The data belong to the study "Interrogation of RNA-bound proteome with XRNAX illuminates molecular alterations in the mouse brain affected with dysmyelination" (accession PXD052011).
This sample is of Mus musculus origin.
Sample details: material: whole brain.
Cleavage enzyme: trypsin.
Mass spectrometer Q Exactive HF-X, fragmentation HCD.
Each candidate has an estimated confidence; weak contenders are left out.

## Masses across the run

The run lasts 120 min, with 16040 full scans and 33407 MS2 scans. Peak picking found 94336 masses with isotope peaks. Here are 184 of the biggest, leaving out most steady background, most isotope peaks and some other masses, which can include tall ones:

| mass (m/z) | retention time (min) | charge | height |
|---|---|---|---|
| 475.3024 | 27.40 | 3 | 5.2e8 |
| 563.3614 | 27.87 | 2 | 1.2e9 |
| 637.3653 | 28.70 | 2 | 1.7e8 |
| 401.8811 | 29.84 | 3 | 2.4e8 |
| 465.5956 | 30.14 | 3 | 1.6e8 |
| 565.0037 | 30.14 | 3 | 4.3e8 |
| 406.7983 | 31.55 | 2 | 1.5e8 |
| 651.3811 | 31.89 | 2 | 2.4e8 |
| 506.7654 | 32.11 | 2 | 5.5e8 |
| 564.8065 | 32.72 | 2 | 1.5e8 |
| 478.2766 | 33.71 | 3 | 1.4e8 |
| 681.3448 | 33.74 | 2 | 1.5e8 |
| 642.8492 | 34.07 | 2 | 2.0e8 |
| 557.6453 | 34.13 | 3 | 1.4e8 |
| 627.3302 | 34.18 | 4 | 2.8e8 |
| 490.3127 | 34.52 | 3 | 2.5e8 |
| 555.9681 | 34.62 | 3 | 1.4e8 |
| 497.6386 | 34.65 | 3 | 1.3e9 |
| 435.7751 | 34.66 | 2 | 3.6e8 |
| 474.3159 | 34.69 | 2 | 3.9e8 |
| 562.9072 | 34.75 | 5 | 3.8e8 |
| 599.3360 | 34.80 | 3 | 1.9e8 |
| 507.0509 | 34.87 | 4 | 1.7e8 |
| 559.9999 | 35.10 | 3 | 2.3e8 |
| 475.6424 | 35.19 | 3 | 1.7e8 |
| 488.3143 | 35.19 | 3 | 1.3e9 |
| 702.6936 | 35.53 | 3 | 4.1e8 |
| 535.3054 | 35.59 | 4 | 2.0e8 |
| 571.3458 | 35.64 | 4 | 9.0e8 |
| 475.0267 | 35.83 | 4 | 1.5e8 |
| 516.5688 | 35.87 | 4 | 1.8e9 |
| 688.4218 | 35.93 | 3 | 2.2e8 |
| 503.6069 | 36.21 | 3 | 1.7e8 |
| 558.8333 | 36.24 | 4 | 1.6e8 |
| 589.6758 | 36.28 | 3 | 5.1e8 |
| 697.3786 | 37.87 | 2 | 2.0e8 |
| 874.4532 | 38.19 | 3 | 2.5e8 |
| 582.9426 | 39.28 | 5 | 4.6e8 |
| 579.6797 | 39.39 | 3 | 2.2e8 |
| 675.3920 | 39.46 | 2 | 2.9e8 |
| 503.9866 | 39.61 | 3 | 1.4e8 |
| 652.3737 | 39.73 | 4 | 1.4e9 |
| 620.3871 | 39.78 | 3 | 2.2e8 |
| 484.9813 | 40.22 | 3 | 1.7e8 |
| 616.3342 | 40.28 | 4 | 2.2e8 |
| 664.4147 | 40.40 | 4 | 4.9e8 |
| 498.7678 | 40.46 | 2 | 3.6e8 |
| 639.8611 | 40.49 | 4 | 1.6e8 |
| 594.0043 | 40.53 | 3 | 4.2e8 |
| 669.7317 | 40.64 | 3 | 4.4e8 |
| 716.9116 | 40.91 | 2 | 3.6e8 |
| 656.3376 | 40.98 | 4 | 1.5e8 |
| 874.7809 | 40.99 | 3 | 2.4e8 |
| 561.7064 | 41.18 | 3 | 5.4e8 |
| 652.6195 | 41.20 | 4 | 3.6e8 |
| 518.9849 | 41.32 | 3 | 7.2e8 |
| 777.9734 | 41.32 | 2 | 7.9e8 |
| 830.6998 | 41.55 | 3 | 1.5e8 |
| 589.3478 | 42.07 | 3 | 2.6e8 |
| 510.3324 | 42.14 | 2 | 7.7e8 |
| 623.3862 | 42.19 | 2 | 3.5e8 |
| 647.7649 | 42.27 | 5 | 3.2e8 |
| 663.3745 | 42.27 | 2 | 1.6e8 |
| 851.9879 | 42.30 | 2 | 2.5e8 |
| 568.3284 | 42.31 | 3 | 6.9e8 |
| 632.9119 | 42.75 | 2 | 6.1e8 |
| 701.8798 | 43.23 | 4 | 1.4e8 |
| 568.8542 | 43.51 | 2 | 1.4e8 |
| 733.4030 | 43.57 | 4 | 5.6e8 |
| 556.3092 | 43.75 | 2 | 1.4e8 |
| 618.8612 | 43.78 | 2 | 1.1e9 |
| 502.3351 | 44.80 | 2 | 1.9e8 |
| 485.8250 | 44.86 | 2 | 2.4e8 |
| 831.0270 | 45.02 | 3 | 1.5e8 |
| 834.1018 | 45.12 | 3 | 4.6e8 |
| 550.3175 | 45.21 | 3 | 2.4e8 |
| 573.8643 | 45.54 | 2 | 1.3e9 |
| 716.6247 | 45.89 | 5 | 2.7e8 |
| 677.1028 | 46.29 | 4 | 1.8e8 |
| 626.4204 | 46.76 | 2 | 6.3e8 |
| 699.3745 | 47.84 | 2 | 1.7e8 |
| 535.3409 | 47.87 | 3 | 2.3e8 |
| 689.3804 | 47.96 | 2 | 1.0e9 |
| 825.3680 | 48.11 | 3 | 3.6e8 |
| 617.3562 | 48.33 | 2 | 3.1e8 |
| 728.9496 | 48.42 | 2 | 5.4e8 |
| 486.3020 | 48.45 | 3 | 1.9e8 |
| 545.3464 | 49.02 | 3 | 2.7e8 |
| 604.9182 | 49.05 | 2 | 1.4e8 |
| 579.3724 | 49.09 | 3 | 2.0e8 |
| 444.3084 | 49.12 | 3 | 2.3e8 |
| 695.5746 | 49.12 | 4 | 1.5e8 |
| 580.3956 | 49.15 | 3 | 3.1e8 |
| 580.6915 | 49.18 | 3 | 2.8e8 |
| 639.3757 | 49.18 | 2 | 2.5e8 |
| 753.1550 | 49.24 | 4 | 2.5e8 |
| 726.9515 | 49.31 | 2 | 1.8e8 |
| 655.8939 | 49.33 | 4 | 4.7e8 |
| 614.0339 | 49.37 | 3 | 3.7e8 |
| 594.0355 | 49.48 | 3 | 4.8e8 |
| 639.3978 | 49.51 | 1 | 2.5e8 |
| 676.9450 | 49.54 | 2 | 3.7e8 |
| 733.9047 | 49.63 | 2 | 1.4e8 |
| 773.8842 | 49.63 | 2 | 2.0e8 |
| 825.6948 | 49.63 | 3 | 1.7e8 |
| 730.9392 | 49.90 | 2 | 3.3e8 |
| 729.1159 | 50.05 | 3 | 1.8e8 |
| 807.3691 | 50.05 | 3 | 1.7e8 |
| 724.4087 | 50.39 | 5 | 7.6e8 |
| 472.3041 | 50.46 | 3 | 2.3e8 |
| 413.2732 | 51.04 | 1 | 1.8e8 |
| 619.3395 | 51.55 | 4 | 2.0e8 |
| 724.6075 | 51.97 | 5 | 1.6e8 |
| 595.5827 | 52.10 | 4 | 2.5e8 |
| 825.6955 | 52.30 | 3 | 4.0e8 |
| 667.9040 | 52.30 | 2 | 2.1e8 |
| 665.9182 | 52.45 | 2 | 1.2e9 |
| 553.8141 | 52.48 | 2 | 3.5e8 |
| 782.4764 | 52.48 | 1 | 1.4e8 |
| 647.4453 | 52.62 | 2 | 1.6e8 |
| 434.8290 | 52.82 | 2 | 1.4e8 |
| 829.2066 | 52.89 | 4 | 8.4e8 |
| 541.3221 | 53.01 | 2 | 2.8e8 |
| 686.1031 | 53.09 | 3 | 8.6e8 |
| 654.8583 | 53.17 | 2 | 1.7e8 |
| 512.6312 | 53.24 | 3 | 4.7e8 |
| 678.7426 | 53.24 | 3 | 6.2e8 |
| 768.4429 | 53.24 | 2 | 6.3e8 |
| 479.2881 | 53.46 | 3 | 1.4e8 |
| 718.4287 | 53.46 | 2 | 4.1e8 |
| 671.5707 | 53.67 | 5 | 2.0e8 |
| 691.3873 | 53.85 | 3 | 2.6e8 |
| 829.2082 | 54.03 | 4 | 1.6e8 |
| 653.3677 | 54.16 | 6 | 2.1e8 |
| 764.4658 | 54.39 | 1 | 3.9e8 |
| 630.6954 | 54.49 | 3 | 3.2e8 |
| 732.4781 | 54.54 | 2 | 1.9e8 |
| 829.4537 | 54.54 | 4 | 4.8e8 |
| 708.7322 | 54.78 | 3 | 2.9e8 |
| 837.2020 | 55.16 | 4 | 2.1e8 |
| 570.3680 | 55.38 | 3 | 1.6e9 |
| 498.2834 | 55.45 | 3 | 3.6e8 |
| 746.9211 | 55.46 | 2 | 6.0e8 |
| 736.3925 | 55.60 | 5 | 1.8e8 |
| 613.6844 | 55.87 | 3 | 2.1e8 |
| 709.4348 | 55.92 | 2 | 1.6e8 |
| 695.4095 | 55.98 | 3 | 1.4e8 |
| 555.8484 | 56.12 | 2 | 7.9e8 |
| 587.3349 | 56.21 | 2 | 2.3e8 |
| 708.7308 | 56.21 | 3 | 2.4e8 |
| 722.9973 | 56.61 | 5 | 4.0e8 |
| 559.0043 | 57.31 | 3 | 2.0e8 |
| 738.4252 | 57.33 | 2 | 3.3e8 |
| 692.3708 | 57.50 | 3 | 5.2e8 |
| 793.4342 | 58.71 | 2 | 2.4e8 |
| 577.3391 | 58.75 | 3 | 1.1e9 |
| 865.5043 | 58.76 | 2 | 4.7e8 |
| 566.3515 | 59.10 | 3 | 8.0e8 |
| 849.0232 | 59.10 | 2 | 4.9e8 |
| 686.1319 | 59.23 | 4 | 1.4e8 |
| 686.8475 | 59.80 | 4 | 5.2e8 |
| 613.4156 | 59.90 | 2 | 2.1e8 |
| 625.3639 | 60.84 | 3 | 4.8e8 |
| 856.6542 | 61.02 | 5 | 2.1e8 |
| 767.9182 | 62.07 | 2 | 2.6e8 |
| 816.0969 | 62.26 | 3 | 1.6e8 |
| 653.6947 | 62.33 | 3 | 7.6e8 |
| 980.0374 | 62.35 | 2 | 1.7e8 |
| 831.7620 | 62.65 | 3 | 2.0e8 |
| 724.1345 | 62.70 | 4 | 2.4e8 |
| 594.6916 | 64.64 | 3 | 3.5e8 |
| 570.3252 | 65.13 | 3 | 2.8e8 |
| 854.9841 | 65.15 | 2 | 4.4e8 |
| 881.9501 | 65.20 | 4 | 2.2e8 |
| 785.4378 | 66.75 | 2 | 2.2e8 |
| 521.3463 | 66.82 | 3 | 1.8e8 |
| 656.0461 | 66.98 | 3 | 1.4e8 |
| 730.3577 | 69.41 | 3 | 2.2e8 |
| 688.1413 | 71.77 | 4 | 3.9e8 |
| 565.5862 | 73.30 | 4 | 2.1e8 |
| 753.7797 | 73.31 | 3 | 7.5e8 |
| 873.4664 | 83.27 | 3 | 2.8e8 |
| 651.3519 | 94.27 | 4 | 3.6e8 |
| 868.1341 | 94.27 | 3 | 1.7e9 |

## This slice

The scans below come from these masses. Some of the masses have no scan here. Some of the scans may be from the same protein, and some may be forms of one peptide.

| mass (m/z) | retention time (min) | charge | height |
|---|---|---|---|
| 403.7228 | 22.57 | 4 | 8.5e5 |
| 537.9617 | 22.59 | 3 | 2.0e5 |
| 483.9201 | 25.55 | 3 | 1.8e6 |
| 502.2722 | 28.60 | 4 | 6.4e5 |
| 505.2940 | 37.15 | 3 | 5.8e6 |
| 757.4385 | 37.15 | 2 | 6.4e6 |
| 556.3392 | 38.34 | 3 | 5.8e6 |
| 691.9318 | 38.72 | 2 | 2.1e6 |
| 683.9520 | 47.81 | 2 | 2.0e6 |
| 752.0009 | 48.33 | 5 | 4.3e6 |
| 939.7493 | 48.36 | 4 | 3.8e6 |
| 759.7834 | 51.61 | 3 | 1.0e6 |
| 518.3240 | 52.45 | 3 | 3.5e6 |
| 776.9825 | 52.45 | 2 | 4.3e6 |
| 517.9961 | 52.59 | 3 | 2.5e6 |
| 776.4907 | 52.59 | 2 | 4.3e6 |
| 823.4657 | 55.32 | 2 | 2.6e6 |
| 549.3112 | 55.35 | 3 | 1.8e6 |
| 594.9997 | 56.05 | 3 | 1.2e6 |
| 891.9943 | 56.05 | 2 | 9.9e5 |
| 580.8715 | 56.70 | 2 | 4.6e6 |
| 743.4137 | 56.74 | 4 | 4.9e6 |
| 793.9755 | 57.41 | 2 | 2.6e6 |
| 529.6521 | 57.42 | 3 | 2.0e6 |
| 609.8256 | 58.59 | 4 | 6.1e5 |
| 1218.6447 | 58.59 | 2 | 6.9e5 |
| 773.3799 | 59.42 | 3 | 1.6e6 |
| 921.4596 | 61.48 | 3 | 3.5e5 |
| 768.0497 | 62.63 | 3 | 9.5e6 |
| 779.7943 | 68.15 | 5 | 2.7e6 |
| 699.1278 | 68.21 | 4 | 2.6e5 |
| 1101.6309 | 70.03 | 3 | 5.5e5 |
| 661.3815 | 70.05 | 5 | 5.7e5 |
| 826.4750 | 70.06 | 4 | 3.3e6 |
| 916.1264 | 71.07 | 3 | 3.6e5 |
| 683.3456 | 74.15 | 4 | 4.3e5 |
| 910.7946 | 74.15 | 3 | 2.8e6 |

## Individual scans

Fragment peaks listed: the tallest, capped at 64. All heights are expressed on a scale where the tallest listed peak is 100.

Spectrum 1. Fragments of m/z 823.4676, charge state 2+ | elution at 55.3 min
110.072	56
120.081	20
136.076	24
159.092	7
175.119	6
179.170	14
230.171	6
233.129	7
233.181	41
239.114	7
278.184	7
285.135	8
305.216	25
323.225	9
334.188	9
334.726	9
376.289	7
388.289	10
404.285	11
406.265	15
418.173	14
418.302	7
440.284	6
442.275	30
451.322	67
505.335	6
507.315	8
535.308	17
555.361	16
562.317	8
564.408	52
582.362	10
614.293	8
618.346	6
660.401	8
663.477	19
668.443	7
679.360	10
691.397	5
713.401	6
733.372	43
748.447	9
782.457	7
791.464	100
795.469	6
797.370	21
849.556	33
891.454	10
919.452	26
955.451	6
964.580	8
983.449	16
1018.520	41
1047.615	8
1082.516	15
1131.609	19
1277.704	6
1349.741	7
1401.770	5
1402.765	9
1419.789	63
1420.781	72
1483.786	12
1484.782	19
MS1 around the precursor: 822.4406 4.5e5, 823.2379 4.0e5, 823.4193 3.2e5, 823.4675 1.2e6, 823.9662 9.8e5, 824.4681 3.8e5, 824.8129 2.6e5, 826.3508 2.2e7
Proposed peptide: (tmtpro)-TEM(ox)DWVLK(tmtpro) (confidence 90%)
Protein: Heterogeneous nuclear ribonucleoprotein F (Hnrnpf, Q9Z2X1)
Matched peaks: imm W = 159.092; whole tag = 305.216; b(1) = 406.265; y(1) = 451.322; a(2) = 507.315; b(2) = 535.308; y(2) = 564.408; b(3)-64 = 618.346; y(3) = 663.477; b(4)-64 = 733.372; precursor-64^2 = 791.464; b(4) = 797.370; y(4) = 849.556; b(5)-64 = 919.452; a(5) = 955.451; y(5) = 964.580; b(5) = 983.449; b(6)-64 = 1018.520; y(6)-64 = 1047.615; b(6) = 1082.516; b(7)-64 = 1131.609

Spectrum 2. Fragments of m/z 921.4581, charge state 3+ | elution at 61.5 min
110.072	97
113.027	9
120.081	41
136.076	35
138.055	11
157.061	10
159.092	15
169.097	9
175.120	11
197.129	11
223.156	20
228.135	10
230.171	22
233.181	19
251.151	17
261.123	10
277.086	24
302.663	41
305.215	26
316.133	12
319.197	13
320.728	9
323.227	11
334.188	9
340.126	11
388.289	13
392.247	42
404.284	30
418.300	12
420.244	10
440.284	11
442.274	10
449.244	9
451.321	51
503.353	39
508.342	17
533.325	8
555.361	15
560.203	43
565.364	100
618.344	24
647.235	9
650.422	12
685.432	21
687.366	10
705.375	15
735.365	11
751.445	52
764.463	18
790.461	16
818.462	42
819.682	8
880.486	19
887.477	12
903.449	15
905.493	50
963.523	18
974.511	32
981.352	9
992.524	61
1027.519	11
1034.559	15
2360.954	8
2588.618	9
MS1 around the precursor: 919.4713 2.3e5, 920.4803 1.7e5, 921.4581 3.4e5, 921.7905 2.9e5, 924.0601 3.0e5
Proposed peptide: (tmtpro)-SPESLSSPAM(ox)EDLAM(ox)EWGGK(tmtpro) (confidence 99%)
Protein: Microtubule-associated protein 1A (Map1a, Q9QYR6)
Matched peaks: imm W = 159.092; whole tag = 305.215; int PAM(ox) = 316.133; b(1) = 392.247; y(1) = 451.321; y(2) = 508.342; int PAM(ox)ED = 560.203; y(3) = 565.364; b(3) = 618.344; b(4)-18 = 687.366; b(4) = 705.375; y(4) = 751.445; a(5) = 790.461; b(5) = 818.462; y(5) = 880.486; b(6)-18 = 887.477; b(6) = 905.493; y(6)-64 = 963.523; b(7)-18 = 974.511; b(7) = 992.524; y(6) = 1027.519; y(7)-64 = 1034.559

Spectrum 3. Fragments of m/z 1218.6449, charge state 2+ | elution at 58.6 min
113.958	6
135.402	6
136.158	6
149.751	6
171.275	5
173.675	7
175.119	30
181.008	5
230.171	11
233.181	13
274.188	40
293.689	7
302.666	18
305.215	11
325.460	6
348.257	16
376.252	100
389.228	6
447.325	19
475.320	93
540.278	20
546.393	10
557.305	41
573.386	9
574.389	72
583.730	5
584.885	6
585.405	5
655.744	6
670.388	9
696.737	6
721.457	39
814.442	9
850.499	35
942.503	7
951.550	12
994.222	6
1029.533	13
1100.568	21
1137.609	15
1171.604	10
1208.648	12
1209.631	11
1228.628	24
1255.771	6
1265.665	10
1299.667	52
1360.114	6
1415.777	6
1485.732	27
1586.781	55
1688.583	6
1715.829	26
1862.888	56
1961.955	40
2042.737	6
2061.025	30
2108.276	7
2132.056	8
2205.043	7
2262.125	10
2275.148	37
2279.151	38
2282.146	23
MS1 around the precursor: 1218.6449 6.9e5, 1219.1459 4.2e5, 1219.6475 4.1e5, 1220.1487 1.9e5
Proposed peptide: (tmtpro)-AVVFETGEAGAASGAGSLPGEVR (confidence 99%)
Protein: Microtubule-associated protein 1A (Map1a, Q9QYR6)
Matched peaks: y(1) = 175.119; y(2) = 274.188; whole tag = 305.215; a(1) = 348.257; b(1) = 376.252; a(2) = 447.325; b(2) = 475.320; y(5)-17 = 540.278; a(3) = 546.393; y(5) = 557.305; b(3) = 574.389; y(6) = 670.388; b(4) = 721.457; y(8) = 814.442; b(5) = 850.499; y(10) = 942.503; b(6) = 951.550; y(11) = 1029.533; y(12) = 1100.568; b(8) = 1137.609; y(13) = 1171.604; b(9) = 1208.648; precursor-18^2 = 1209.631; y(14) = 1228.628; b(10) = 1265.665; y(15) = 1299.667; y(17) = 1485.732; y(18) = 1586.781; y(19) = 1715.829; y(20) = 1862.888; y(21) = 1961.955; y(22) = 2061.025

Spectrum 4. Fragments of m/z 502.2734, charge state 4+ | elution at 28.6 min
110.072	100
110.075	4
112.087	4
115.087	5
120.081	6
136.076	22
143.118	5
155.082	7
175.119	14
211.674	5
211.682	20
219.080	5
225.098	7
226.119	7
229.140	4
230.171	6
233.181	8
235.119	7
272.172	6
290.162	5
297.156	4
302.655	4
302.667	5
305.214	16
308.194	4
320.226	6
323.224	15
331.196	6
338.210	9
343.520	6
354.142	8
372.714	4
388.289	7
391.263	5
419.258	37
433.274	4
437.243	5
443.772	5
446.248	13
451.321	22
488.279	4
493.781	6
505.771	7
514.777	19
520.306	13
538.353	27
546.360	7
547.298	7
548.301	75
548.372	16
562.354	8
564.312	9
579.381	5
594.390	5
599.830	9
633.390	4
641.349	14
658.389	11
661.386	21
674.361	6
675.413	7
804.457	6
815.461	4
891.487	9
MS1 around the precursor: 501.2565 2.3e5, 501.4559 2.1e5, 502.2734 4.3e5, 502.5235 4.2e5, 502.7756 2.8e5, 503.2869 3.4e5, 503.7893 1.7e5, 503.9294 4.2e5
Proposed peptide: (tmtpro)-NELM(ox)AVHSEHSK(tmtpro) (confidence 99%)
Protein: GRIP and coiled-coil domain-containing protein 2 (Gcc2, Q8CHG3)
Matched peaks: imm H = 110.072; int M(ox)A = 219.080; int HS = 225.098; whole tag = 305.214; y(3)^2 = 338.210; y(6)^3 = 343.520; int HSE = 354.142; a(1) = 391.263; b(1) = 419.258; y(5)-18^2 = 437.243; y(5)^2 = 446.248; y(1) = 451.321; y(6)-18^2 = 505.771; y(6)^2 = 514.777; a(2) = 520.306; y(2) = 538.353; b(2) = 548.301; y(7)^2 = 564.312; y(8)^2 = 599.830; a(3) = 633.390; y(3)-17 = 658.389; b(3) = 661.386; y(3) = 675.413; y(4) = 804.457; b(5)-64 = 815.461; y(5) = 891.487

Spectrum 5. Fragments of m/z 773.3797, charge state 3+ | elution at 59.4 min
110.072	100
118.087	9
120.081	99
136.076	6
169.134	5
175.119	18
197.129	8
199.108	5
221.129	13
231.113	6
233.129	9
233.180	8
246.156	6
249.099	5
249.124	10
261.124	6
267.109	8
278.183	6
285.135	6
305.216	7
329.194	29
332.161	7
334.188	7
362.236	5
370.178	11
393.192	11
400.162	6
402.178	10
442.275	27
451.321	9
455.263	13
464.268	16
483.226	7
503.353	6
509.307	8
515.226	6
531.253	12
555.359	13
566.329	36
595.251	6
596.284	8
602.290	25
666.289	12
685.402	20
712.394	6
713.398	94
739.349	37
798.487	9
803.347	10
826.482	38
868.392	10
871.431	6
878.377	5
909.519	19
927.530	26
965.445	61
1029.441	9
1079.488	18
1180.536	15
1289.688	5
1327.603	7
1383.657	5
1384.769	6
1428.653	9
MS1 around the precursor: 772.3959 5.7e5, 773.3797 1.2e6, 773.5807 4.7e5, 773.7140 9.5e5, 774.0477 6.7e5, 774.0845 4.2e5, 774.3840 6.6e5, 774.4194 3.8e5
Proposed peptide: (tmtpro)-GFGFITFTNPEHASDAM(ox)R (confidence 99%)
Protein: RNA-binding protein 3 (Rbm3, O89086)
Matched peaks: imm H = 110.072; imm F = 120.081; y(1) = 175.119; int TF-28 = 221.129; int TF-18 = 231.113; int EH-18 = 249.099; int TF = 249.124; int EH = 267.109; whole tag = 305.216; y(3)-64 = 329.194; b(1) = 362.236; y(7)-64^2 = 370.178; y(3) = 393.192; y(7)^2 = 402.178; y(9)-64^2 = 483.226; b(2) = 509.307; y(9)^2 = 515.226; y(5)-64 = 531.253; b(3) = 566.329; y(5) = 595.251; y(6)-64 = 602.290; y(6) = 666.289; a(4) = 685.402; b(4) = 713.398; y(7)-64 = 739.349; a(5) = 798.487; y(7) = 803.347; b(5) = 826.482; y(15)-17^2 = 868.392; b(6)-18 = 909.519; b(6) = 927.530; y(9)-64 = 965.445; y(9) = 1029.441; y(10)-64 = 1079.488; y(11)-64 = 1180.536; b(9) = 1289.688; y(12)-64 = 1327.603; y(13)-64 = 1428.653

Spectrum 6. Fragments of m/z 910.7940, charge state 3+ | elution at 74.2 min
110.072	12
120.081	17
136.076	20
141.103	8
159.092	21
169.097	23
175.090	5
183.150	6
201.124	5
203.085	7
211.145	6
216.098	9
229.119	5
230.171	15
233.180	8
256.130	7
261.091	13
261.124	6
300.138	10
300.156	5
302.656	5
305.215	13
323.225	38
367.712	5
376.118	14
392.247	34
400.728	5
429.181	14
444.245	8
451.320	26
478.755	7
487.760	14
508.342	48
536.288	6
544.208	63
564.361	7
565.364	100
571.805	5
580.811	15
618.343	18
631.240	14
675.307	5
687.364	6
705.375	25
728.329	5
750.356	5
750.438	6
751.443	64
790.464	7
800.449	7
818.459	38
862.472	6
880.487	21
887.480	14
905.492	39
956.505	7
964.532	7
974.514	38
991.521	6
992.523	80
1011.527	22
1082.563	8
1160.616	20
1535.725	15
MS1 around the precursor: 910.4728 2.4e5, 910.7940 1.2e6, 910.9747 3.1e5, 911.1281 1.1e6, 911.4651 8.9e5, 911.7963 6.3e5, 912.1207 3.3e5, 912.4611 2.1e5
Compared with scan 2, the neutral mass is about 31.99 Da lighter. Recurring here: scan 2's b(5), b(6), b(7), y(1), y(2), y(3), y(4) and y(5).
Proposed peptide: (tmtpro)-SPESLSSPAMEDLAMEWGGK(tmtpro) (confidence 99%)
Protein: Microtubule-associated protein 1A (Map1a, Q9QYR6)
Matched peaks: int PA-28 = 141.103; imm W = 159.092; int PA = 169.097; int AM-28 = 175.090; int SL = 201.124; int AM = 203.085; int DL = 229.119; int SPA = 256.130; int ME = 261.091; int PAM = 300.138; int DLA = 300.156; whole tag = 305.215; y(4)-17^2 = 367.712; int MED = 376.118; b(1) = 392.247; int PAME = 429.181; y(1) = 451.320; y(2) = 508.342; int PAMED = 544.208; y(3) = 565.364; b(3) = 618.343; b(4)-18 = 687.364; b(4) = 705.375; y(4) = 751.443; a(5) = 790.464; b(5)-18 = 800.449; b(5) = 818.459; y(5)-18 = 862.472; y(5) = 880.487; b(6)-18 = 887.480; b(6) = 905.492; a(7) = 964.532; b(7)-18 = 974.514; b(7) = 992.523; y(6) = 1011.527; y(7) = 1082.563; b(9) = 1160.616; b(12) = 1535.725

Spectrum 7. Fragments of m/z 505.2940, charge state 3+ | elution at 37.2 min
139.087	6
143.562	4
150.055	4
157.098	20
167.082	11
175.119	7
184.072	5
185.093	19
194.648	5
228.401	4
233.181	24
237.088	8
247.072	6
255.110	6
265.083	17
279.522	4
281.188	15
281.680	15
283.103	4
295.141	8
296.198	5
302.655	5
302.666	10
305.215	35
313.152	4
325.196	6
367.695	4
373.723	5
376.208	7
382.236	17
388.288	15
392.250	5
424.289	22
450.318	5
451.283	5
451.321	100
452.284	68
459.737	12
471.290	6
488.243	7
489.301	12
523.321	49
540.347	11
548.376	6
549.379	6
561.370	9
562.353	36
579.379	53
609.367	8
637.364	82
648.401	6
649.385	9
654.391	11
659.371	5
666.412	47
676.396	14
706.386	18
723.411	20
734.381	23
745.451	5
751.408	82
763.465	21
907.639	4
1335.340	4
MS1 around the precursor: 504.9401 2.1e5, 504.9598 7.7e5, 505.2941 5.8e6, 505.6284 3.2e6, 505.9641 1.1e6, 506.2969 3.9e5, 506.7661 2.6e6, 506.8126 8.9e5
Proposed peptide: (tmtpro)-FANNPSQK(tmtpro) (confidence 99%)
Protein: ELAV-like protein 3 (Elavl3, Q60900) (or a close relative)
Matched peaks: int PS-28 = 157.098; int PS-18 = 167.082; int PS = 185.093; y(2)-17^2 = 281.680; int PSQ-18 = 295.141; whole tag = 305.215; int PSQ = 313.152; y(3)-17^2 = 325.196; y(4)-17^2 = 373.723; y(4)^2 = 382.236; a(1) = 424.289; y(1) = 451.321; b(1) = 452.284; b(2) = 523.321; y(2)-18 = 561.370; y(2)-17 = 562.353; y(2) = 579.379; a(3) = 609.367; b(3) = 637.364; y(3)-18 = 648.401; y(3)-17 = 649.385; y(3) = 666.412; a(4) = 723.411; b(4)-17 = 734.381; y(4)-18 = 745.451; b(4) = 751.408; y(4) = 763.465

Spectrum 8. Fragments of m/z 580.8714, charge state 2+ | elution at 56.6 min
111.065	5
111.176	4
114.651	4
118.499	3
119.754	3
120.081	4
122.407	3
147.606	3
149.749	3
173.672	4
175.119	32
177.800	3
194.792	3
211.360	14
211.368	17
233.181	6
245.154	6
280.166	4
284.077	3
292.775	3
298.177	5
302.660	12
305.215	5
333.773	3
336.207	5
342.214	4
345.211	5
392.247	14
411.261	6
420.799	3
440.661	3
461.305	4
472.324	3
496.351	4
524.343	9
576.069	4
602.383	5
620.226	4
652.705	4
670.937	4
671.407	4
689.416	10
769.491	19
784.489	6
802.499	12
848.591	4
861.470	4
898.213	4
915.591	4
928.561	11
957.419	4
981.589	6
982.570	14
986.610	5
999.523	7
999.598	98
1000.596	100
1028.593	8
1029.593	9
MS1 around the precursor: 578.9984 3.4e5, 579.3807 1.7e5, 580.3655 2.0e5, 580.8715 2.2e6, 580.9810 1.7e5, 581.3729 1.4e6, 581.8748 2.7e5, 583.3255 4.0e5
Proposed peptide: (tmtpro)-SPLSLIAR (confidence 98%)
Protein: ELAV-like protein 3 (Elavl3, Q60900)
Matched peaks: y(1) = 175.119; int PLS-18 = 280.166; int PLS = 298.177; whole tag = 305.215; y(3)-17 = 342.214; b(1) = 392.247; int PLSL = 411.261; a(2) = 461.305; y(4) = 472.324; int PLSLI = 524.343; b(3) = 602.383; b(4)-18 = 671.407; b(4) = 689.416; y(7) = 769.491; b(5)-18 = 784.489; b(5) = 802.499; b(6) = 915.591; b(7) = 986.610

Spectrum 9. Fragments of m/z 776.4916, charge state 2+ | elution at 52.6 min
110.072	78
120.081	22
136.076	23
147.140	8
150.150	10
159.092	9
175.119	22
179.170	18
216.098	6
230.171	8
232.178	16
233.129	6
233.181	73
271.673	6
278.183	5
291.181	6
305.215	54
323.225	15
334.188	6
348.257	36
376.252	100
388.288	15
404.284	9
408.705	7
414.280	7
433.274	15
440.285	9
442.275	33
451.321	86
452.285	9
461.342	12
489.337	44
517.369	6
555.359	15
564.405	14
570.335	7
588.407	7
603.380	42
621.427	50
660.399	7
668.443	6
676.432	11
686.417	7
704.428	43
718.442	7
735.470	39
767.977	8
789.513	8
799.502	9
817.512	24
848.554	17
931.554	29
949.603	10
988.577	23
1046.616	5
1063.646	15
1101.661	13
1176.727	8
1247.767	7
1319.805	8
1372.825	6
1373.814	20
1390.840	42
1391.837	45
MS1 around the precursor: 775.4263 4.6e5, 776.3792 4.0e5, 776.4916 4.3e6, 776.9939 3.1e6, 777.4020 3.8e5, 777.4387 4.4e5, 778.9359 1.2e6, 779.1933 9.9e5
Proposed peptide: (tmtpro)-AINTLNGLK(tmtpro) (confidence 99%)
Protein: ELAV-like protein 3 (Elavl3, Q60900)
Matched peaks: int NT = 216.098; whole tag = 305.215; a(1) = 348.257; b(1) = 376.252; y(1) = 451.321; a(2) = 461.342; b(2) = 489.337; y(2) = 564.405; b(3) = 603.380; y(3) = 621.427; a(4) = 676.432; b(4)-18 = 686.417; b(4) = 704.428; y(4)-17 = 718.442; y(4) = 735.470; precursor-17^2 = 767.977; a(5) = 789.513; b(5)-18 = 799.502; b(5) = 817.512; y(5) = 848.554; b(6) = 931.554; y(6) = 949.603; b(7) = 988.577; y(7)-17 = 1046.616; y(7) = 1063.646; b(8) = 1101.661; y(8) = 1176.727

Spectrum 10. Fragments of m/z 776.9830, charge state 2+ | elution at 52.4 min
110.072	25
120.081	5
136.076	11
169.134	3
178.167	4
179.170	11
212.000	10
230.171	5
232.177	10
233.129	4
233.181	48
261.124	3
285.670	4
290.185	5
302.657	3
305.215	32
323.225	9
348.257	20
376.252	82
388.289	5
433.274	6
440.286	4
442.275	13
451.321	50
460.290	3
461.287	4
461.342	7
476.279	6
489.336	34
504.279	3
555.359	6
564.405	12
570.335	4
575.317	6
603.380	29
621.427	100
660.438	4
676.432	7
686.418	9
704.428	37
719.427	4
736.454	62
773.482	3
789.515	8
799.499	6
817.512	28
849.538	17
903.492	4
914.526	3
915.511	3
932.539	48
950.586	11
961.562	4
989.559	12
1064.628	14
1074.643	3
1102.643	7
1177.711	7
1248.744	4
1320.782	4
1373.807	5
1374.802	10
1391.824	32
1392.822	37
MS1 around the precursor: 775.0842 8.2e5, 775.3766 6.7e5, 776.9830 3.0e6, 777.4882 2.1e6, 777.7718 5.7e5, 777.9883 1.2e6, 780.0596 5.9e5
Relative to scan 9, this peptide measures about 0.98 Da heavier. The peaks in common include scan 9's b(1), b(2), b(3), b(4), b(5), y(1), y(2) and y(3). Shifted by that mass: that scan's b(6) to 932.539, b(7) to 989.559, b(8) to 1102.643, y(4) to 736.454, y(5) to 849.538.
Proposed peptide: (tmtpro)-AINTLN(deam)GLK(tmtpro) (confidence 99%)
Protein: ELAV-like protein 3 (Elavl3, Q60900)
Matched peaks: whole tag = 305.215; a(1) = 348.257; b(1) = 376.252; y(1) = 451.321; a(2) = 461.342; b(2) = 489.336; y(2) = 564.405; b(3) = 603.380; y(3) = 621.427; a(4) = 676.432; b(4)-18 = 686.418; b(4) = 704.428; y(4)-17 = 719.427; y(4) = 736.454; a(5) = 789.515; b(5)-18 = 799.499; b(5) = 817.512; y(5) = 849.538; b(6)-18 = 914.526; b(6)-17 = 915.511; b(6) = 932.539; y(6) = 950.586; a(7) = 961.562; b(7) = 989.559; y(7) = 1064.628; a(8) = 1074.643; b(8) = 1102.643; y(8) = 1177.711

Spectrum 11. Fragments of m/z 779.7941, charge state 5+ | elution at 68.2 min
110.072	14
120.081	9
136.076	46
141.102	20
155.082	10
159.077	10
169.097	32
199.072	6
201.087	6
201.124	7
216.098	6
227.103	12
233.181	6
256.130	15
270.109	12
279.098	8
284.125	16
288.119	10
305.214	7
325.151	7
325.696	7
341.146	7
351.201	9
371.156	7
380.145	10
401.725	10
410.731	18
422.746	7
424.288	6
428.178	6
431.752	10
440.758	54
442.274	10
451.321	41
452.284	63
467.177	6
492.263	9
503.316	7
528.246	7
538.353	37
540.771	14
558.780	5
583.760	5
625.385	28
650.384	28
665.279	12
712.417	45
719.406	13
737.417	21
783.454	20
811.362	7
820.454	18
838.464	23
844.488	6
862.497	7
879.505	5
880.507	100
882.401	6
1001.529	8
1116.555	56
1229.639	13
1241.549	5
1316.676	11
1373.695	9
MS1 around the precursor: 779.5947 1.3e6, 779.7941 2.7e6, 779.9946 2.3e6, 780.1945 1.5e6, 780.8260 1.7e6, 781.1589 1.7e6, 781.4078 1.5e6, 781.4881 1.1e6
Proposed peptide: (tmtpro)-FPTSTYDLSGPEGPGPFEASQSAESAVPASSSK(tmtpro) picked at isotope +1 (confidence 90%)
Protein: Microtubule-associated protein 1A (Map1a, Q9QYR6)
Matched peaks: imm F = 120.081; imm Y = 136.076; int PA-28 = 141.102; int GP = 155.082; int AS = 159.077; int PA = 169.097; int EA = 201.087; int LS = 201.124; int SQ = 216.098; int PE = 227.103; int PAS = 256.130; int EAS-18 = 270.109; int YD = 279.098; int GPE = 284.125; int EAS = 288.119; whole tag = 305.214; int GPEG = 341.146; int SGPE = 371.156; int TYD = 380.145; a(1) = 424.288; y(6)-18^2 = 431.752; y(6)^2 = 440.758; y(1) = 451.321; b(1) = 452.284; int STYD = 467.177; int PGPFE = 528.246; y(2) = 538.353; y(3) = 625.385; b(3) = 650.384; int PTSTYD = 665.279; y(4) = 712.417; b(4)-18 = 719.406; b(4) = 737.417; y(5) = 783.454; b(5)-18 = 820.454; b(5) = 838.464; y(6)-18 = 862.497; y(6) = 880.507; b(6) = 1001.529; b(7) = 1116.555; b(8) = 1229.639; b(9) = 1316.676; b(10) = 1373.695

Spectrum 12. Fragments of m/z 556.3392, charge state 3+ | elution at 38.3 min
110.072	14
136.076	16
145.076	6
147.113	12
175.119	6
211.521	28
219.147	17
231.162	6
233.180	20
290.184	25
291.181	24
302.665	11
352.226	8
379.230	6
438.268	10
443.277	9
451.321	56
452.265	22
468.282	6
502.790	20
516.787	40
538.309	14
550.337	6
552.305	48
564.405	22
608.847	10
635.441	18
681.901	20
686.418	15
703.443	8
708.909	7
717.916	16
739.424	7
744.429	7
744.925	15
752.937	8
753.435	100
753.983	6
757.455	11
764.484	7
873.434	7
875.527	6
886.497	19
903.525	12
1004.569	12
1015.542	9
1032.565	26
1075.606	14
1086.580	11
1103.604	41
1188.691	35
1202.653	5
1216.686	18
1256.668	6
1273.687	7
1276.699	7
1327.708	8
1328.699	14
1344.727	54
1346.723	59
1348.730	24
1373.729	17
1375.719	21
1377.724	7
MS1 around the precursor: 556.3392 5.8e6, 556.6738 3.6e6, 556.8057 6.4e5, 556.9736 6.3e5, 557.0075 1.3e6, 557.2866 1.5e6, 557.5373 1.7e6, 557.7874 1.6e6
Proposed peptide: (tmtpro)-RIEAEEAIK(tmtpro) (confidence 99%)
Protein: ELAV-like protein 3 (Elavl3, Q60900) (or a close relative)
Matched peaks: b(1)^2 = 231.162; b(3)^2 = 352.226; b(4)-17^2 = 379.230; y(1) = 451.321; b(5)^2 = 452.265; b(6)^2 = 516.787; precursor-18^3 = 550.337; b(7)^2 = 552.305; y(2) = 564.405; b(8)^2 = 608.847; y(3) = 635.441; b(3)-17 = 686.418; b(3) = 703.443; b(4)-17 = 757.455; y(4) = 764.484; a(5) = 875.527; b(5)-17 = 886.497; b(5) = 903.525; a(6) = 1004.569; b(6)-17 = 1015.542; b(6) = 1032.565; y(7)-18 = 1075.606; b(7)-17 = 1086.580; b(7) = 1103.604; y(8)-18 = 1188.691; b(8) = 1216.686

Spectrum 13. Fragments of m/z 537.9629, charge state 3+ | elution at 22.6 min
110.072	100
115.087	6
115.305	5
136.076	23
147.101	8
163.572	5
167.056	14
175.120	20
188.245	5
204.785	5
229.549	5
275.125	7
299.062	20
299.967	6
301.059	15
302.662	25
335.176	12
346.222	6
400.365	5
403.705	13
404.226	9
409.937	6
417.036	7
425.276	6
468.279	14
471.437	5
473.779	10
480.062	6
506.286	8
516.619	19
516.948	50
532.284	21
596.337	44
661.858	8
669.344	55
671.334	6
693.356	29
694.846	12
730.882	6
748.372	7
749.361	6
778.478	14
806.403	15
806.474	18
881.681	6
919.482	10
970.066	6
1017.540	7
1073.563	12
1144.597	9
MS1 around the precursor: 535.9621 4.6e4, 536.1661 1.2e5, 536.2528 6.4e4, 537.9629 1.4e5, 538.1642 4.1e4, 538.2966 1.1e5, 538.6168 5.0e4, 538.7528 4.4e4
Proposed peptide: (tmtpro)-YAGPLHHQTQR (confidence 99%)
Protein: ELAV-like protein 3 (Elavl3, Q60900)
Matched peaks: imm H = 110.072; imm Y = 136.076; y(1) = 175.120; int HH = 275.125; y(5)^2 = 335.176; y(6)^2 = 403.705; y(3) = 404.226; b(1) = 468.279; y(4) = 532.284; b(3) = 596.337; y(5) = 669.344; a(5) = 778.478; y(6) = 806.403; b(5) = 806.474; y(7) = 919.482; y(9) = 1073.563; y(10) = 1144.597

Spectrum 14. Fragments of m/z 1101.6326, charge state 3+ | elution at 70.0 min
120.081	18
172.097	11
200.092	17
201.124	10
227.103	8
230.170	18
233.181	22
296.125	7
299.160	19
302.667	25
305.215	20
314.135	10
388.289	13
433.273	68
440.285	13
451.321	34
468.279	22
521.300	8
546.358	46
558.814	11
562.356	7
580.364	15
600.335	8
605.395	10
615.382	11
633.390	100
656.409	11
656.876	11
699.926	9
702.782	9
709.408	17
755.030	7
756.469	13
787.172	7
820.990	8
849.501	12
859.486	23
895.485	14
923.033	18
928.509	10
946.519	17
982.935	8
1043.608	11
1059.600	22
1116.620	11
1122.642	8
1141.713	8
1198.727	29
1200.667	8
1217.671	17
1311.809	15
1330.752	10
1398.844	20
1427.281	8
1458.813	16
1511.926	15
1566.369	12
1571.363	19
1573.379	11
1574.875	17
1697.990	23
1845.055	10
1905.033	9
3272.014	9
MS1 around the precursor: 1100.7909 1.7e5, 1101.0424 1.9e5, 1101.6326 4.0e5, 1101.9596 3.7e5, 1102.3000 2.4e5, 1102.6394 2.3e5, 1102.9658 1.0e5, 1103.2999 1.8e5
Proposed peptide: (tmtpro)-QLSPESLGTLQFGELSLGK(tmtpro)EEK(tmtpro) (confidence 99%)
Protein: Microtubule-associated protein 1A (Map1a, Q9QYR6)
Matched peaks: imm F = 120.081; int LS = 201.124; int PE = 227.103; int SPE-18 = 296.125; whole tag = 305.215; int SPE = 314.135; b(1) = 433.273; y(1) = 451.321; b(2) = 546.358; y(2)-18 = 562.356; y(2) = 580.364; a(3) = 605.395; b(3)-18 = 615.382; b(3) = 633.390; y(6)^2 = 656.409; y(7)^2 = 699.926; y(3) = 709.408; y(8)^2 = 756.469; y(9)^2 = 820.990; y(10)^2 = 849.501; b(5) = 859.486; y(11)^2 = 923.033; b(6)-18 = 928.509; b(6) = 946.519; y(13)^2 = 1043.608; b(7) = 1059.600; b(8) = 1116.620; y(15)^2 = 1122.642; y(4) = 1141.713; y(5) = 1198.727; b(9) = 1217.671; y(6) = 1311.809; b(10) = 1330.752; y(7) = 1398.844; y(21)-17^2 = 1427.281; b(11) = 1458.813; y(8) = 1511.926; y(10) = 1697.990; y(11) = 1845.055; b(15) = 1905.033

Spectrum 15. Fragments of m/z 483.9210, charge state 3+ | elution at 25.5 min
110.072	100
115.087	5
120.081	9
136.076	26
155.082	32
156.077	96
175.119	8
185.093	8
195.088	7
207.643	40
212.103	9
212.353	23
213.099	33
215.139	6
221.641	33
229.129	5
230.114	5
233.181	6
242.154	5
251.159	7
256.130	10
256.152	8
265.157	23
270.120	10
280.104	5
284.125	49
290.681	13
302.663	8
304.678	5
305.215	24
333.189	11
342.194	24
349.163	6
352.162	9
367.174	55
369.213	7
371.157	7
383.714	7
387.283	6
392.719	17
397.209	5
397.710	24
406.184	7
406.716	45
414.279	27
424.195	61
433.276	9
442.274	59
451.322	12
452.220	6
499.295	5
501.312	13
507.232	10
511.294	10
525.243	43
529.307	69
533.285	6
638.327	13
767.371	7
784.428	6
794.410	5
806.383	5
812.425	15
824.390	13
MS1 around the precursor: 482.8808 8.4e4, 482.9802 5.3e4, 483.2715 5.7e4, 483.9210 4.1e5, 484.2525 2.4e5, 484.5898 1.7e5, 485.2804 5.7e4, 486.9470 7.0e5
Proposed peptide: (tmtpro)-HSPGEITGPGGH (confidence 99%)
Protein: Microtubule-associated protein 1A (Map1a, Q9QYR6)
Matched peaks: imm H = 110.072; int PG = 155.082; y(1) = 156.077; int SP = 185.093; y(2)-18 = 195.088; int GPG = 212.103; y(2) = 213.099; int IT = 215.139; b(1)^2 = 221.641; int TGP = 256.130; b(2)-18^2 = 256.152; b(2)^2 = 265.157; y(3) = 270.120; int PGE = 284.125; b(3)-18^2 = 304.678; whole tag = 305.215; b(4)-18^2 = 333.189; b(4)^2 = 342.194; y(4)-18 = 349.163; y(4) = 367.174; int ITGP = 369.213; int SPGE = 371.157; int PGEI = 397.209; b(5)-18^2 = 397.710; b(5)^2 = 406.716; a(1) = 414.279; y(5) = 424.195; b(1) = 442.274; y(10)-18^2 = 452.220; a(2) = 501.312; y(6)-18 = 507.232; b(2)-18 = 511.294; y(6) = 525.243; b(2) = 529.307; b(8)-18^2 = 533.285; y(7) = 638.327; y(8) = 767.371; a(5) = 784.428; b(5)-18 = 794.410; y(9)-18 = 806.383; b(5) = 812.425; y(9) = 824.390

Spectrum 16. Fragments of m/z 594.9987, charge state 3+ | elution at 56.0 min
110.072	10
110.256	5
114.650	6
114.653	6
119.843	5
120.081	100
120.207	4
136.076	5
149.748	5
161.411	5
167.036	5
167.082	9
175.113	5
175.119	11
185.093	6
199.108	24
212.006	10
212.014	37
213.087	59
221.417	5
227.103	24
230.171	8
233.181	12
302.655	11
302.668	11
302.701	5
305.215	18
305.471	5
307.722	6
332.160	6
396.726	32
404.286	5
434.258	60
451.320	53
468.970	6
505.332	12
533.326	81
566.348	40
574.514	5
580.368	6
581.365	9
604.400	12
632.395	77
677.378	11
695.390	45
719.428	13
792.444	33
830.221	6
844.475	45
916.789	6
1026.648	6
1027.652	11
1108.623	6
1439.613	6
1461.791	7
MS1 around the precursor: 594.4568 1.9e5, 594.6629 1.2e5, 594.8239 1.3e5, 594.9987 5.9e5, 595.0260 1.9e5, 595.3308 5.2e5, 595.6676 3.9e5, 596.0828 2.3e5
Proposed peptide: (tmtpro)-EVVPDFPEDK(tmtpro) (confidence 99%)
Protein: Microtubule-associated protein 1A (Map1a, Q9QYR6)
Matched peaks: imm F = 120.081; int PD-28 = 185.093; int PE-28 = 199.108; int PD = 213.087; int PE = 227.103; whole tag = 305.215; y(4)^2 = 396.726; b(1) = 434.258; y(1) = 451.320; a(2) = 505.332; b(2) = 533.326; y(2) = 566.348; a(3) = 604.400; b(3) = 632.395; y(3)-18 = 677.378; y(3) = 695.390; y(4) = 792.444; b(5) = 844.475

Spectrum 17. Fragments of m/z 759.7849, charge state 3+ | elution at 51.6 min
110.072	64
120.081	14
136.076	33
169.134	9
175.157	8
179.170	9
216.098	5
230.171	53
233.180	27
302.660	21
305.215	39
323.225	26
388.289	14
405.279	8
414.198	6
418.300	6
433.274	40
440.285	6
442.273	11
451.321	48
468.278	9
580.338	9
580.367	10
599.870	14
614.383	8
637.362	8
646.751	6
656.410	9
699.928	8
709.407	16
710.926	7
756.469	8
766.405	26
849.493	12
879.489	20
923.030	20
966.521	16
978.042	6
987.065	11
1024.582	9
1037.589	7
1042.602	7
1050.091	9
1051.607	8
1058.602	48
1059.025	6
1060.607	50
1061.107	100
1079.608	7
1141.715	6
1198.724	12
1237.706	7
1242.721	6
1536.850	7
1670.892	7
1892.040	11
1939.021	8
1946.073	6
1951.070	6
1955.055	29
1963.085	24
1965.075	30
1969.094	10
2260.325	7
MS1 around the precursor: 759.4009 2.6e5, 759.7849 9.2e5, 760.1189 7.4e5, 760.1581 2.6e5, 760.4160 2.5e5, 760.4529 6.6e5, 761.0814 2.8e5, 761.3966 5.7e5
Relative to scan 14, the neutral mass is about 1025.54 Da lighter. Shared peaks include scan 14's y(2), y(3), y(4), y(5), y(6)^2, y(7)^2, y(8)^2 and y(11)^2. Moved by the same mass: scan 14's b(15) to 879.489 (b(5) here).
Proposed peptide: (tmtpro)-QFGELSLGK(tmtpro)EEK(tmtpro) (confidence 99%)
Protein: Microtubule-associated protein 1A (Map1a, Q9QYR6)
Matched peaks: imm F = 120.081; whole tag = 305.215; a(1) = 405.279; b(1) = 433.274; y(1) = 451.321; b(2) = 580.338; y(2) = 580.367; y(5)^2 = 599.870; b(3) = 637.362; y(6)^2 = 656.410; y(7)^2 = 699.928; y(3) = 709.407; y(8)^2 = 756.469; b(4) = 766.405; b(10)^2 = 849.493; b(5) = 879.489; y(11)^2 = 923.030; b(6) = 966.521; a(7) = 1051.607; b(7) = 1079.608; y(4) = 1141.715; y(5) = 1198.724

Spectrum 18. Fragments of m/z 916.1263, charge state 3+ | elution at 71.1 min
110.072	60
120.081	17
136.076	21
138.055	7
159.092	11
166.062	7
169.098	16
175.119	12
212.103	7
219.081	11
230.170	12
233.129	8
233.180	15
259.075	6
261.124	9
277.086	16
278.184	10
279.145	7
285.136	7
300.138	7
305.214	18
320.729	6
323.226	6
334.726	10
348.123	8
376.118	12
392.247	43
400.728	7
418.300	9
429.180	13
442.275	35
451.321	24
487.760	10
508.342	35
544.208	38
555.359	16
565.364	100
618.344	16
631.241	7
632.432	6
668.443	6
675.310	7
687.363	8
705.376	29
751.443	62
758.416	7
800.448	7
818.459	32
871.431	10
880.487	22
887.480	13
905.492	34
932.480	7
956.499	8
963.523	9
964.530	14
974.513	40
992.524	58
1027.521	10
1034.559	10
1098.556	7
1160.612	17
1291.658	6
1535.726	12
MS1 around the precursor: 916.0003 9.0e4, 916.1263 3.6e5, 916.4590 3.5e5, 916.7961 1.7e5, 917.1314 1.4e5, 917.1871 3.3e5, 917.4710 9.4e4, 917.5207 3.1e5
Against scan 2, this peptide measures about 16.00 Da lighter. Recurring here: scan 2's b(6), b(7), y(1), y(2), y(3), y(4), y(5) and y(6).
Proposed peptide: (tmtpro)-SPESLSSPAMEDLAM(ox)EWGGK(tmtpro) (confidence 99%)
Protein: Microtubule-associated protein 1A (Map1a, Q9QYR6)
Matched peaks: imm W = 159.092; int PA = 169.098; int AM(ox) = 219.081; int M(ox)E-18 = 259.075; int M(ox)E = 277.086; int PAM = 300.138; whole tag = 305.214; int AM(ox)E = 348.123; int MED = 376.118; b(1) = 392.247; int PAME = 429.180; y(1) = 451.321; y(2) = 508.342; int PAMED = 544.208; y(3) = 565.364; b(3) = 618.344; b(4)-18 = 687.363; b(4) = 705.376; y(4) = 751.443; b(5)-18 = 800.448; b(5) = 818.459; y(5) = 880.487; b(6)-18 = 887.480; b(6) = 905.492; y(6)-64 = 963.523; a(7) = 964.530; b(7)-18 = 974.513; b(7) = 992.524; y(6) = 1027.521; y(7)-64 = 1034.559; y(7) = 1098.556; b(9) = 1160.612; b(10) = 1291.658; b(12) = 1535.726

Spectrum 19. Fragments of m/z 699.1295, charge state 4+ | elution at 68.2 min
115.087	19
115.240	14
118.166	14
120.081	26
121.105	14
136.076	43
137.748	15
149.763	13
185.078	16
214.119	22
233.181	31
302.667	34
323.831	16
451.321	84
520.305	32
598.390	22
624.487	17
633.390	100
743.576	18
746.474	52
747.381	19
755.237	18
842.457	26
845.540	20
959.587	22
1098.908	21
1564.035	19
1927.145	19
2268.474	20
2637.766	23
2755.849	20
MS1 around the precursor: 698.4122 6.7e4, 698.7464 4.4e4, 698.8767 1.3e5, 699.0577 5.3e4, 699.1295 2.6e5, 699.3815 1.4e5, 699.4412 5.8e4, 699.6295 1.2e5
Proposed peptide: (tmtpro)-TNLIVNYLPQNM(ox)TQDEFK(tmtpro) picked at isotope +1 (confidence 80%) / (tmtpro)-TNLIVNYLP(ox)QNMTQDEFK(tmtpro) picked at isotope +1 (confidence 10%)
Protein: ELAV-like protein 3 (Elavl3, Q60900)
Matched peaks, assuming the first: imm F = 120.081; imm Y = 136.076; int VN = 214.119; y(1) = 451.321; b(2) = 520.305; y(2) = 598.390; b(3) = 633.390; b(4) = 746.474; y(4) = 842.457; b(5) = 845.540; b(6) = 959.587

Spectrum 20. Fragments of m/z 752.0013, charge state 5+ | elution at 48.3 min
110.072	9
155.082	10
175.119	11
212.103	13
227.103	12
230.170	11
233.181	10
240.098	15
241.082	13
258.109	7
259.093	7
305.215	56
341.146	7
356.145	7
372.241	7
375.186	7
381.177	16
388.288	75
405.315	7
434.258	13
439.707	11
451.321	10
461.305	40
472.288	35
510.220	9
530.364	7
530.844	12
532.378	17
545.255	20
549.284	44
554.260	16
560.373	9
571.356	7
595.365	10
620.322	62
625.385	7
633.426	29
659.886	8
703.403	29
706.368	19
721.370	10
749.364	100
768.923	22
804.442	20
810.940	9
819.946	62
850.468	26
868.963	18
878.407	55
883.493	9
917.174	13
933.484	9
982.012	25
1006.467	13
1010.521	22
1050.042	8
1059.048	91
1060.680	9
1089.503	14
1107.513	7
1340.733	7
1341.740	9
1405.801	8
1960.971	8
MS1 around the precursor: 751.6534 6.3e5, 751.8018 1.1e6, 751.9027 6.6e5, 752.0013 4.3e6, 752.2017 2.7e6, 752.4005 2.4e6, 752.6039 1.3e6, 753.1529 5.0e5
Proposed peptide: (tmtpro)-EDAEEQTVK(tmtpro)PGPEEAMSEEGK(tmtpro)VPLSR picked at isotope +1 (confidence 99%)
Protein: Microtubule-associated protein 1A (Map1a, Q9QYR6)
Matched peaks: int PG = 155.082; y(1) = 175.119; int PE = 227.103; int EQ-18 = 240.098; int EE-18 = 241.082; int EQ = 258.109; int EE = 259.093; whole tag = 305.215; int PEE = 356.145; int PGPE = 381.177; b(1) = 434.258; y(4) = 472.288; int PGPEE = 510.220; int K(tmtpro)P = 530.364; y(7)^2 = 530.844; int VK(tmtpro) = 532.378; b(2) = 549.284; y(5) = 571.356; y(8)^2 = 595.365; b(3) = 620.322; int TVK(tmtpro) = 633.426; y(9)^2 = 659.886; y(10)^2 = 703.403; y(17)^3 = 706.368; a(4) = 721.370; b(4) = 749.364; y(11)^2 = 768.923; y(12)^2 = 804.442; b(9)-18^2 = 810.940; b(9)^2 = 819.946; y(18)^3 = 850.468; y(13)^2 = 868.963; b(5) = 878.407; y(19)^3 = 883.493; y(20)^3 = 917.174; y(14)^2 = 933.484; y(15)^2 = 982.012; b(6) = 1006.467; y(16)^2 = 1010.521; y(17)-18^2 = 1050.042; y(17)^2 = 1059.048; y(7) = 1060.680; b(7)-18 = 1089.503; b(7) = 1107.513; y(10) = 1405.801

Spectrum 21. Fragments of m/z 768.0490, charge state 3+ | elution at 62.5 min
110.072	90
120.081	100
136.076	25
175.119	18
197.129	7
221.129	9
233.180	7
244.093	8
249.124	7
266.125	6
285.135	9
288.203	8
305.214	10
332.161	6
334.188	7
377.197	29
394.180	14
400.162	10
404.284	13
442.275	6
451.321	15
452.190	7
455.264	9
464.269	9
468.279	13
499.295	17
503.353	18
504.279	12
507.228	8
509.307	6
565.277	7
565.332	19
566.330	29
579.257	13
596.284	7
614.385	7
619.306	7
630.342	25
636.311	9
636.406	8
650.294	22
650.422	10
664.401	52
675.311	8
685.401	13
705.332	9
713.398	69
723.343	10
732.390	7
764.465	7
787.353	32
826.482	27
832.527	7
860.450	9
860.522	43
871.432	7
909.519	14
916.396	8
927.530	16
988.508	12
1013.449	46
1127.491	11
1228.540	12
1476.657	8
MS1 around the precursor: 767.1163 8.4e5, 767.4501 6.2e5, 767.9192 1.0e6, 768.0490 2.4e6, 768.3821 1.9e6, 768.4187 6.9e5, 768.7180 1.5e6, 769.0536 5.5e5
Relative to scan 5, this peptide measures about 15.99 Da lighter. Shared peaks include that scan's b(2), b(3), b(4), b(5), b(6) and y(1). Shifted by that mass, divided by the ion's charge: that scan's y(3) to 377.197, y(5) to 579.257, y(6) to 650.294, y(7) to 787.353, y(7)^2 to 394.180.
Proposed peptide: (tmtpro)-GFGFITFTNPEHASDAMR (confidence 99%)
Protein: RNA-binding protein 3 (Rbm3, O89086)
Matched peaks: imm H = 110.072; imm F = 120.081; y(1) = 175.119; int TF-28 = 221.129; int TF = 249.124; whole tag = 305.214; y(3) = 377.197; y(7)^2 = 394.180; y(9)^2 = 507.228; b(2) = 509.307; b(3) = 566.330; y(5) = 579.257; y(6) = 650.294; a(4) = 685.401; b(4) = 713.398; y(7) = 787.353; b(5) = 826.482; b(6)-18 = 909.519; y(8) = 916.396; b(6) = 927.530; y(9) = 1013.449; y(10) = 1127.491; y(11) = 1228.540; y(13) = 1476.657

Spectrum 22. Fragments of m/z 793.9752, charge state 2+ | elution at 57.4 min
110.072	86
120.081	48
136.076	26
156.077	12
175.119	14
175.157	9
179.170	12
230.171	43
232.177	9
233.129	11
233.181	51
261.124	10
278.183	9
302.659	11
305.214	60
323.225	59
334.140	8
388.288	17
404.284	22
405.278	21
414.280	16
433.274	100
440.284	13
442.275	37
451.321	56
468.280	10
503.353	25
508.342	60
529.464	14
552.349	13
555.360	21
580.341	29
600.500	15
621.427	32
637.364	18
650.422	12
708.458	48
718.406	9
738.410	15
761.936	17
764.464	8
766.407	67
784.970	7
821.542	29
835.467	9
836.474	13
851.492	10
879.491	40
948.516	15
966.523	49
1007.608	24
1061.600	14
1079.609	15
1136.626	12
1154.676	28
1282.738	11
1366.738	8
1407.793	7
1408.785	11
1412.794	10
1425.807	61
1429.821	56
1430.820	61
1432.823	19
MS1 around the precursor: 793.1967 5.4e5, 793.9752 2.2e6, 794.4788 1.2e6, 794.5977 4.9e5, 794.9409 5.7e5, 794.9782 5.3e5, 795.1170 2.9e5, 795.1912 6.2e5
Compared with scan 17, this peptide measures about 690.40 Da lighter. The peaks in common include scan 17's b(1), b(2), b(3), b(4), b(5), b(6), b(7) and y(1).
Proposed peptide: (tmtpro)-QFGELSLGK(tmtpro) (confidence 99%)
Protein: Microtubule-associated protein 1A (Map1a, Q9QYR6)
Matched peaks: imm F = 120.081; whole tag = 305.214; int FGE = 334.140; a(1) = 405.278; b(1) = 433.274; y(1) = 451.321; y(2) = 508.342; a(2) = 552.349; b(2) = 580.341; y(3) = 621.427; b(3) = 637.364; y(4) = 708.458; a(4) = 738.410; b(4) = 766.407; precursor-18^2 = 784.970; y(5) = 821.542; a(5) = 851.492; b(5) = 879.491; b(6)-18 = 948.516; b(6) = 966.523; y(7) = 1007.608; b(7)-18 = 1061.600; b(7) = 1079.609; b(8) = 1136.626; y(8) = 1154.676

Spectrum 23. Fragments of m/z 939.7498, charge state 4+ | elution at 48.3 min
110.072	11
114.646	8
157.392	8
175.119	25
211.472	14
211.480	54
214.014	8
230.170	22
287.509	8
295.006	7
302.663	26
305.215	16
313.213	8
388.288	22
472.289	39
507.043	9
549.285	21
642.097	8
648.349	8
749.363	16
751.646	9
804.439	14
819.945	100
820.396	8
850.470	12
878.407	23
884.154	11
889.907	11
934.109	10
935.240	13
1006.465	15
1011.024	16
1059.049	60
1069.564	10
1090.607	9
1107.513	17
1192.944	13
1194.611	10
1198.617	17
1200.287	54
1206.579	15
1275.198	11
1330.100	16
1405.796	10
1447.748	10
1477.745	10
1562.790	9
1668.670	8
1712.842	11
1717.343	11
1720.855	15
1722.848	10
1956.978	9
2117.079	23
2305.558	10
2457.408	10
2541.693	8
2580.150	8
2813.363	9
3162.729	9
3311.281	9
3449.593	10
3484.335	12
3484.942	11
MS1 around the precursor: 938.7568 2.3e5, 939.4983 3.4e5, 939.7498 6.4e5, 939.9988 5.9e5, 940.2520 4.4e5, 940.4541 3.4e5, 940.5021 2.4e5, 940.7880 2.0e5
Proposed peptide: (tmtpro)-EDAEEQTVK(tmtpro)PGPEEAMSEEGK(tmtpro)VPLSR picked at isotope +1 (confidence 90%)
Protein: Microtubule-associated protein 1A (Map1a, Q9QYR6)
Matched peaks: y(1) = 175.119; whole tag = 305.215; y(4) = 472.289; b(2) = 549.285; b(4) = 749.363; y(12)^2 = 804.439; b(9)^2 = 819.945; y(18)^3 = 850.470; b(5) = 878.407; precursor-17^4 = 935.240; b(6) = 1006.465; y(17)^2 = 1059.049; y(24)^3 = 1069.564; b(7) = 1107.513; b(8) = 1206.579; y(18)^2 = 1275.198; y(10) = 1405.796; y(17) = 2117.079

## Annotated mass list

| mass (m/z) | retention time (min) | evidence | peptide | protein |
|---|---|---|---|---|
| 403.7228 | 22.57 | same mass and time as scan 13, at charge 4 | (tmtpro)-YAGPLHHQTQR | Elavl3 |
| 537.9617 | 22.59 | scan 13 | (tmtpro)-YAGPLHHQTQR | Elavl3 |
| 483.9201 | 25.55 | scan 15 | (tmtpro)-HSPGEITGPGGH | Map1a |
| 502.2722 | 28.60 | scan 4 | (tmtpro)-NELM(ox)AVHSEHSK(tmtpro) | Gcc2 |
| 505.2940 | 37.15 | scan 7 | (tmtpro)-FANNPSQK(tmtpro) | Elavl3 (or a close relative) |
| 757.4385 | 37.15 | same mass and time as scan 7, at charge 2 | (tmtpro)-FANNPSQK(tmtpro) | Elavl3 (or a close relative) |
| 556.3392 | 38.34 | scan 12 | (tmtpro)-RIEAEEAIK(tmtpro) | Elavl3 (or a close relative) |
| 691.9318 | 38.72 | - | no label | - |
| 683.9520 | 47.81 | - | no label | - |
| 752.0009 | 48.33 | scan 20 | (tmtpro)-EDAEEQTVK(tmtpro)PGPEEAMSEEGK(tmtpro)VPLSR picked at isotope +1 | Map1a |
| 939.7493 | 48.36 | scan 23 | (tmtpro)-EDAEEQTVK(tmtpro)PGPEEAMSEEGK(tmtpro)VPLSR picked at isotope +1 | Map1a |
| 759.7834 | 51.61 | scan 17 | (tmtpro)-QFGELSLGK(tmtpro)EEK(tmtpro) | Map1a |
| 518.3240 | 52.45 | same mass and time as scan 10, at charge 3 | (tmtpro)-AINTLN(deam)GLK(tmtpro) | Elavl3 |
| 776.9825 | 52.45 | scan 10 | (tmtpro)-AINTLN(deam)GLK(tmtpro) | Elavl3 |
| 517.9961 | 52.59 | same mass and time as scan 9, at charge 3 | (tmtpro)-AINTLNGLK(tmtpro) | Elavl3 |
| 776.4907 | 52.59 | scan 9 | (tmtpro)-AINTLNGLK(tmtpro) | Elavl3 |
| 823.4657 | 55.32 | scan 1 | (tmtpro)-TEM(ox)DWVLK(tmtpro) | Hnrnpf |
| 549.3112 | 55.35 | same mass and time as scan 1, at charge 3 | (tmtpro)-TEM(ox)DWVLK(tmtpro) | Hnrnpf |
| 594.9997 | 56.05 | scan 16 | (tmtpro)-EVVPDFPEDK(tmtpro) | Map1a |
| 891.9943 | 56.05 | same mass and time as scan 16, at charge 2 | (tmtpro)-EVVPDFPEDK(tmtpro) | Map1a |
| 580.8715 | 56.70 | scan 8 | (tmtpro)-SPLSLIAR | Elavl3 |
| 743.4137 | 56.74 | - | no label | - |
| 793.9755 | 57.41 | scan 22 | (tmtpro)-QFGELSLGK(tmtpro) | Map1a |
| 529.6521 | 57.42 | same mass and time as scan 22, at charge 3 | (tmtpro)-QFGELSLGK(tmtpro) | Map1a |
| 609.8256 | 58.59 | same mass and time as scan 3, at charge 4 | (tmtpro)-AVVFETGEAGAASGAGSLPGEVR | Map1a |
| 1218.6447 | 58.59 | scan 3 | (tmtpro)-AVVFETGEAGAASGAGSLPGEVR | Map1a |
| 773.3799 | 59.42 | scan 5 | (tmtpro)-GFGFITFTNPEHASDAM(ox)R | Rbm3 |
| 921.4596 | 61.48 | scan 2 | (tmtpro)-SPESLSSPAM(ox)EDLAM(ox)EWGGK(tmtpro) | Map1a |
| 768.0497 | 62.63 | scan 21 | (tmtpro)-GFGFITFTNPEHASDAMR | Rbm3 |
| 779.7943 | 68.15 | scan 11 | (tmtpro)-FPTSTYDLSGPEGPGPFEASQSAESAVPASSSK(tmtpro) picked at isotope +1 | Map1a |
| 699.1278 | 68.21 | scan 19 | (tmtpro)-TNLIVNYLPQNM(ox)TQDEFK(tmtpro) picked at isotope +1 (site uncertain) | Elavl3 |
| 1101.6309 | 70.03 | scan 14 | (tmtpro)-QLSPESLGTLQFGELSLGK(tmtpro)EEK(tmtpro) | Map1a |
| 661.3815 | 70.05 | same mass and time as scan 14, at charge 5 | (tmtpro)-QLSPESLGTLQFGELSLGK(tmtpro)EEK(tmtpro) | Map1a |
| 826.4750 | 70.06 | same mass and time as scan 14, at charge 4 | (tmtpro)-QLSPESLGTLQFGELSLGK(tmtpro)EEK(tmtpro) | Map1a |
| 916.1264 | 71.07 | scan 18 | (tmtpro)-SPESLSSPAMEDLAM(ox)EWGGK(tmtpro) | Map1a |
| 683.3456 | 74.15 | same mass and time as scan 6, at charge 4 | (tmtpro)-SPESLSSPAMEDLAMEWGGK(tmtpro) | Map1a |
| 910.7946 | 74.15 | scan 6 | (tmtpro)-SPESLSSPAMEDLAMEWGGK(tmtpro) | Map1a |

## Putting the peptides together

- Scans 2, 3, 6, 11, 14, 15, 16, 17, 18, 20, 22 and 23: 9 peptides of Microtubule-associated protein 1A (Map1a, Q9QYR6). These scans cover residues 593-602, 767-799, 1036-1061, 1090-1112, 1203-1224, 1288-1299 and 1310-1329 of its 2776 residues.
- Scans 7, 8, 9, 10, 12, 13 and 19: 6 peptides of ELAV-like protein 3 (Elavl3, Q60900). These scans cover residues 39-56, 96-104, 176-184, 202-209, 226-236 and 251-258 of its 367 residues. 2 of the peptides could also come from a close relative.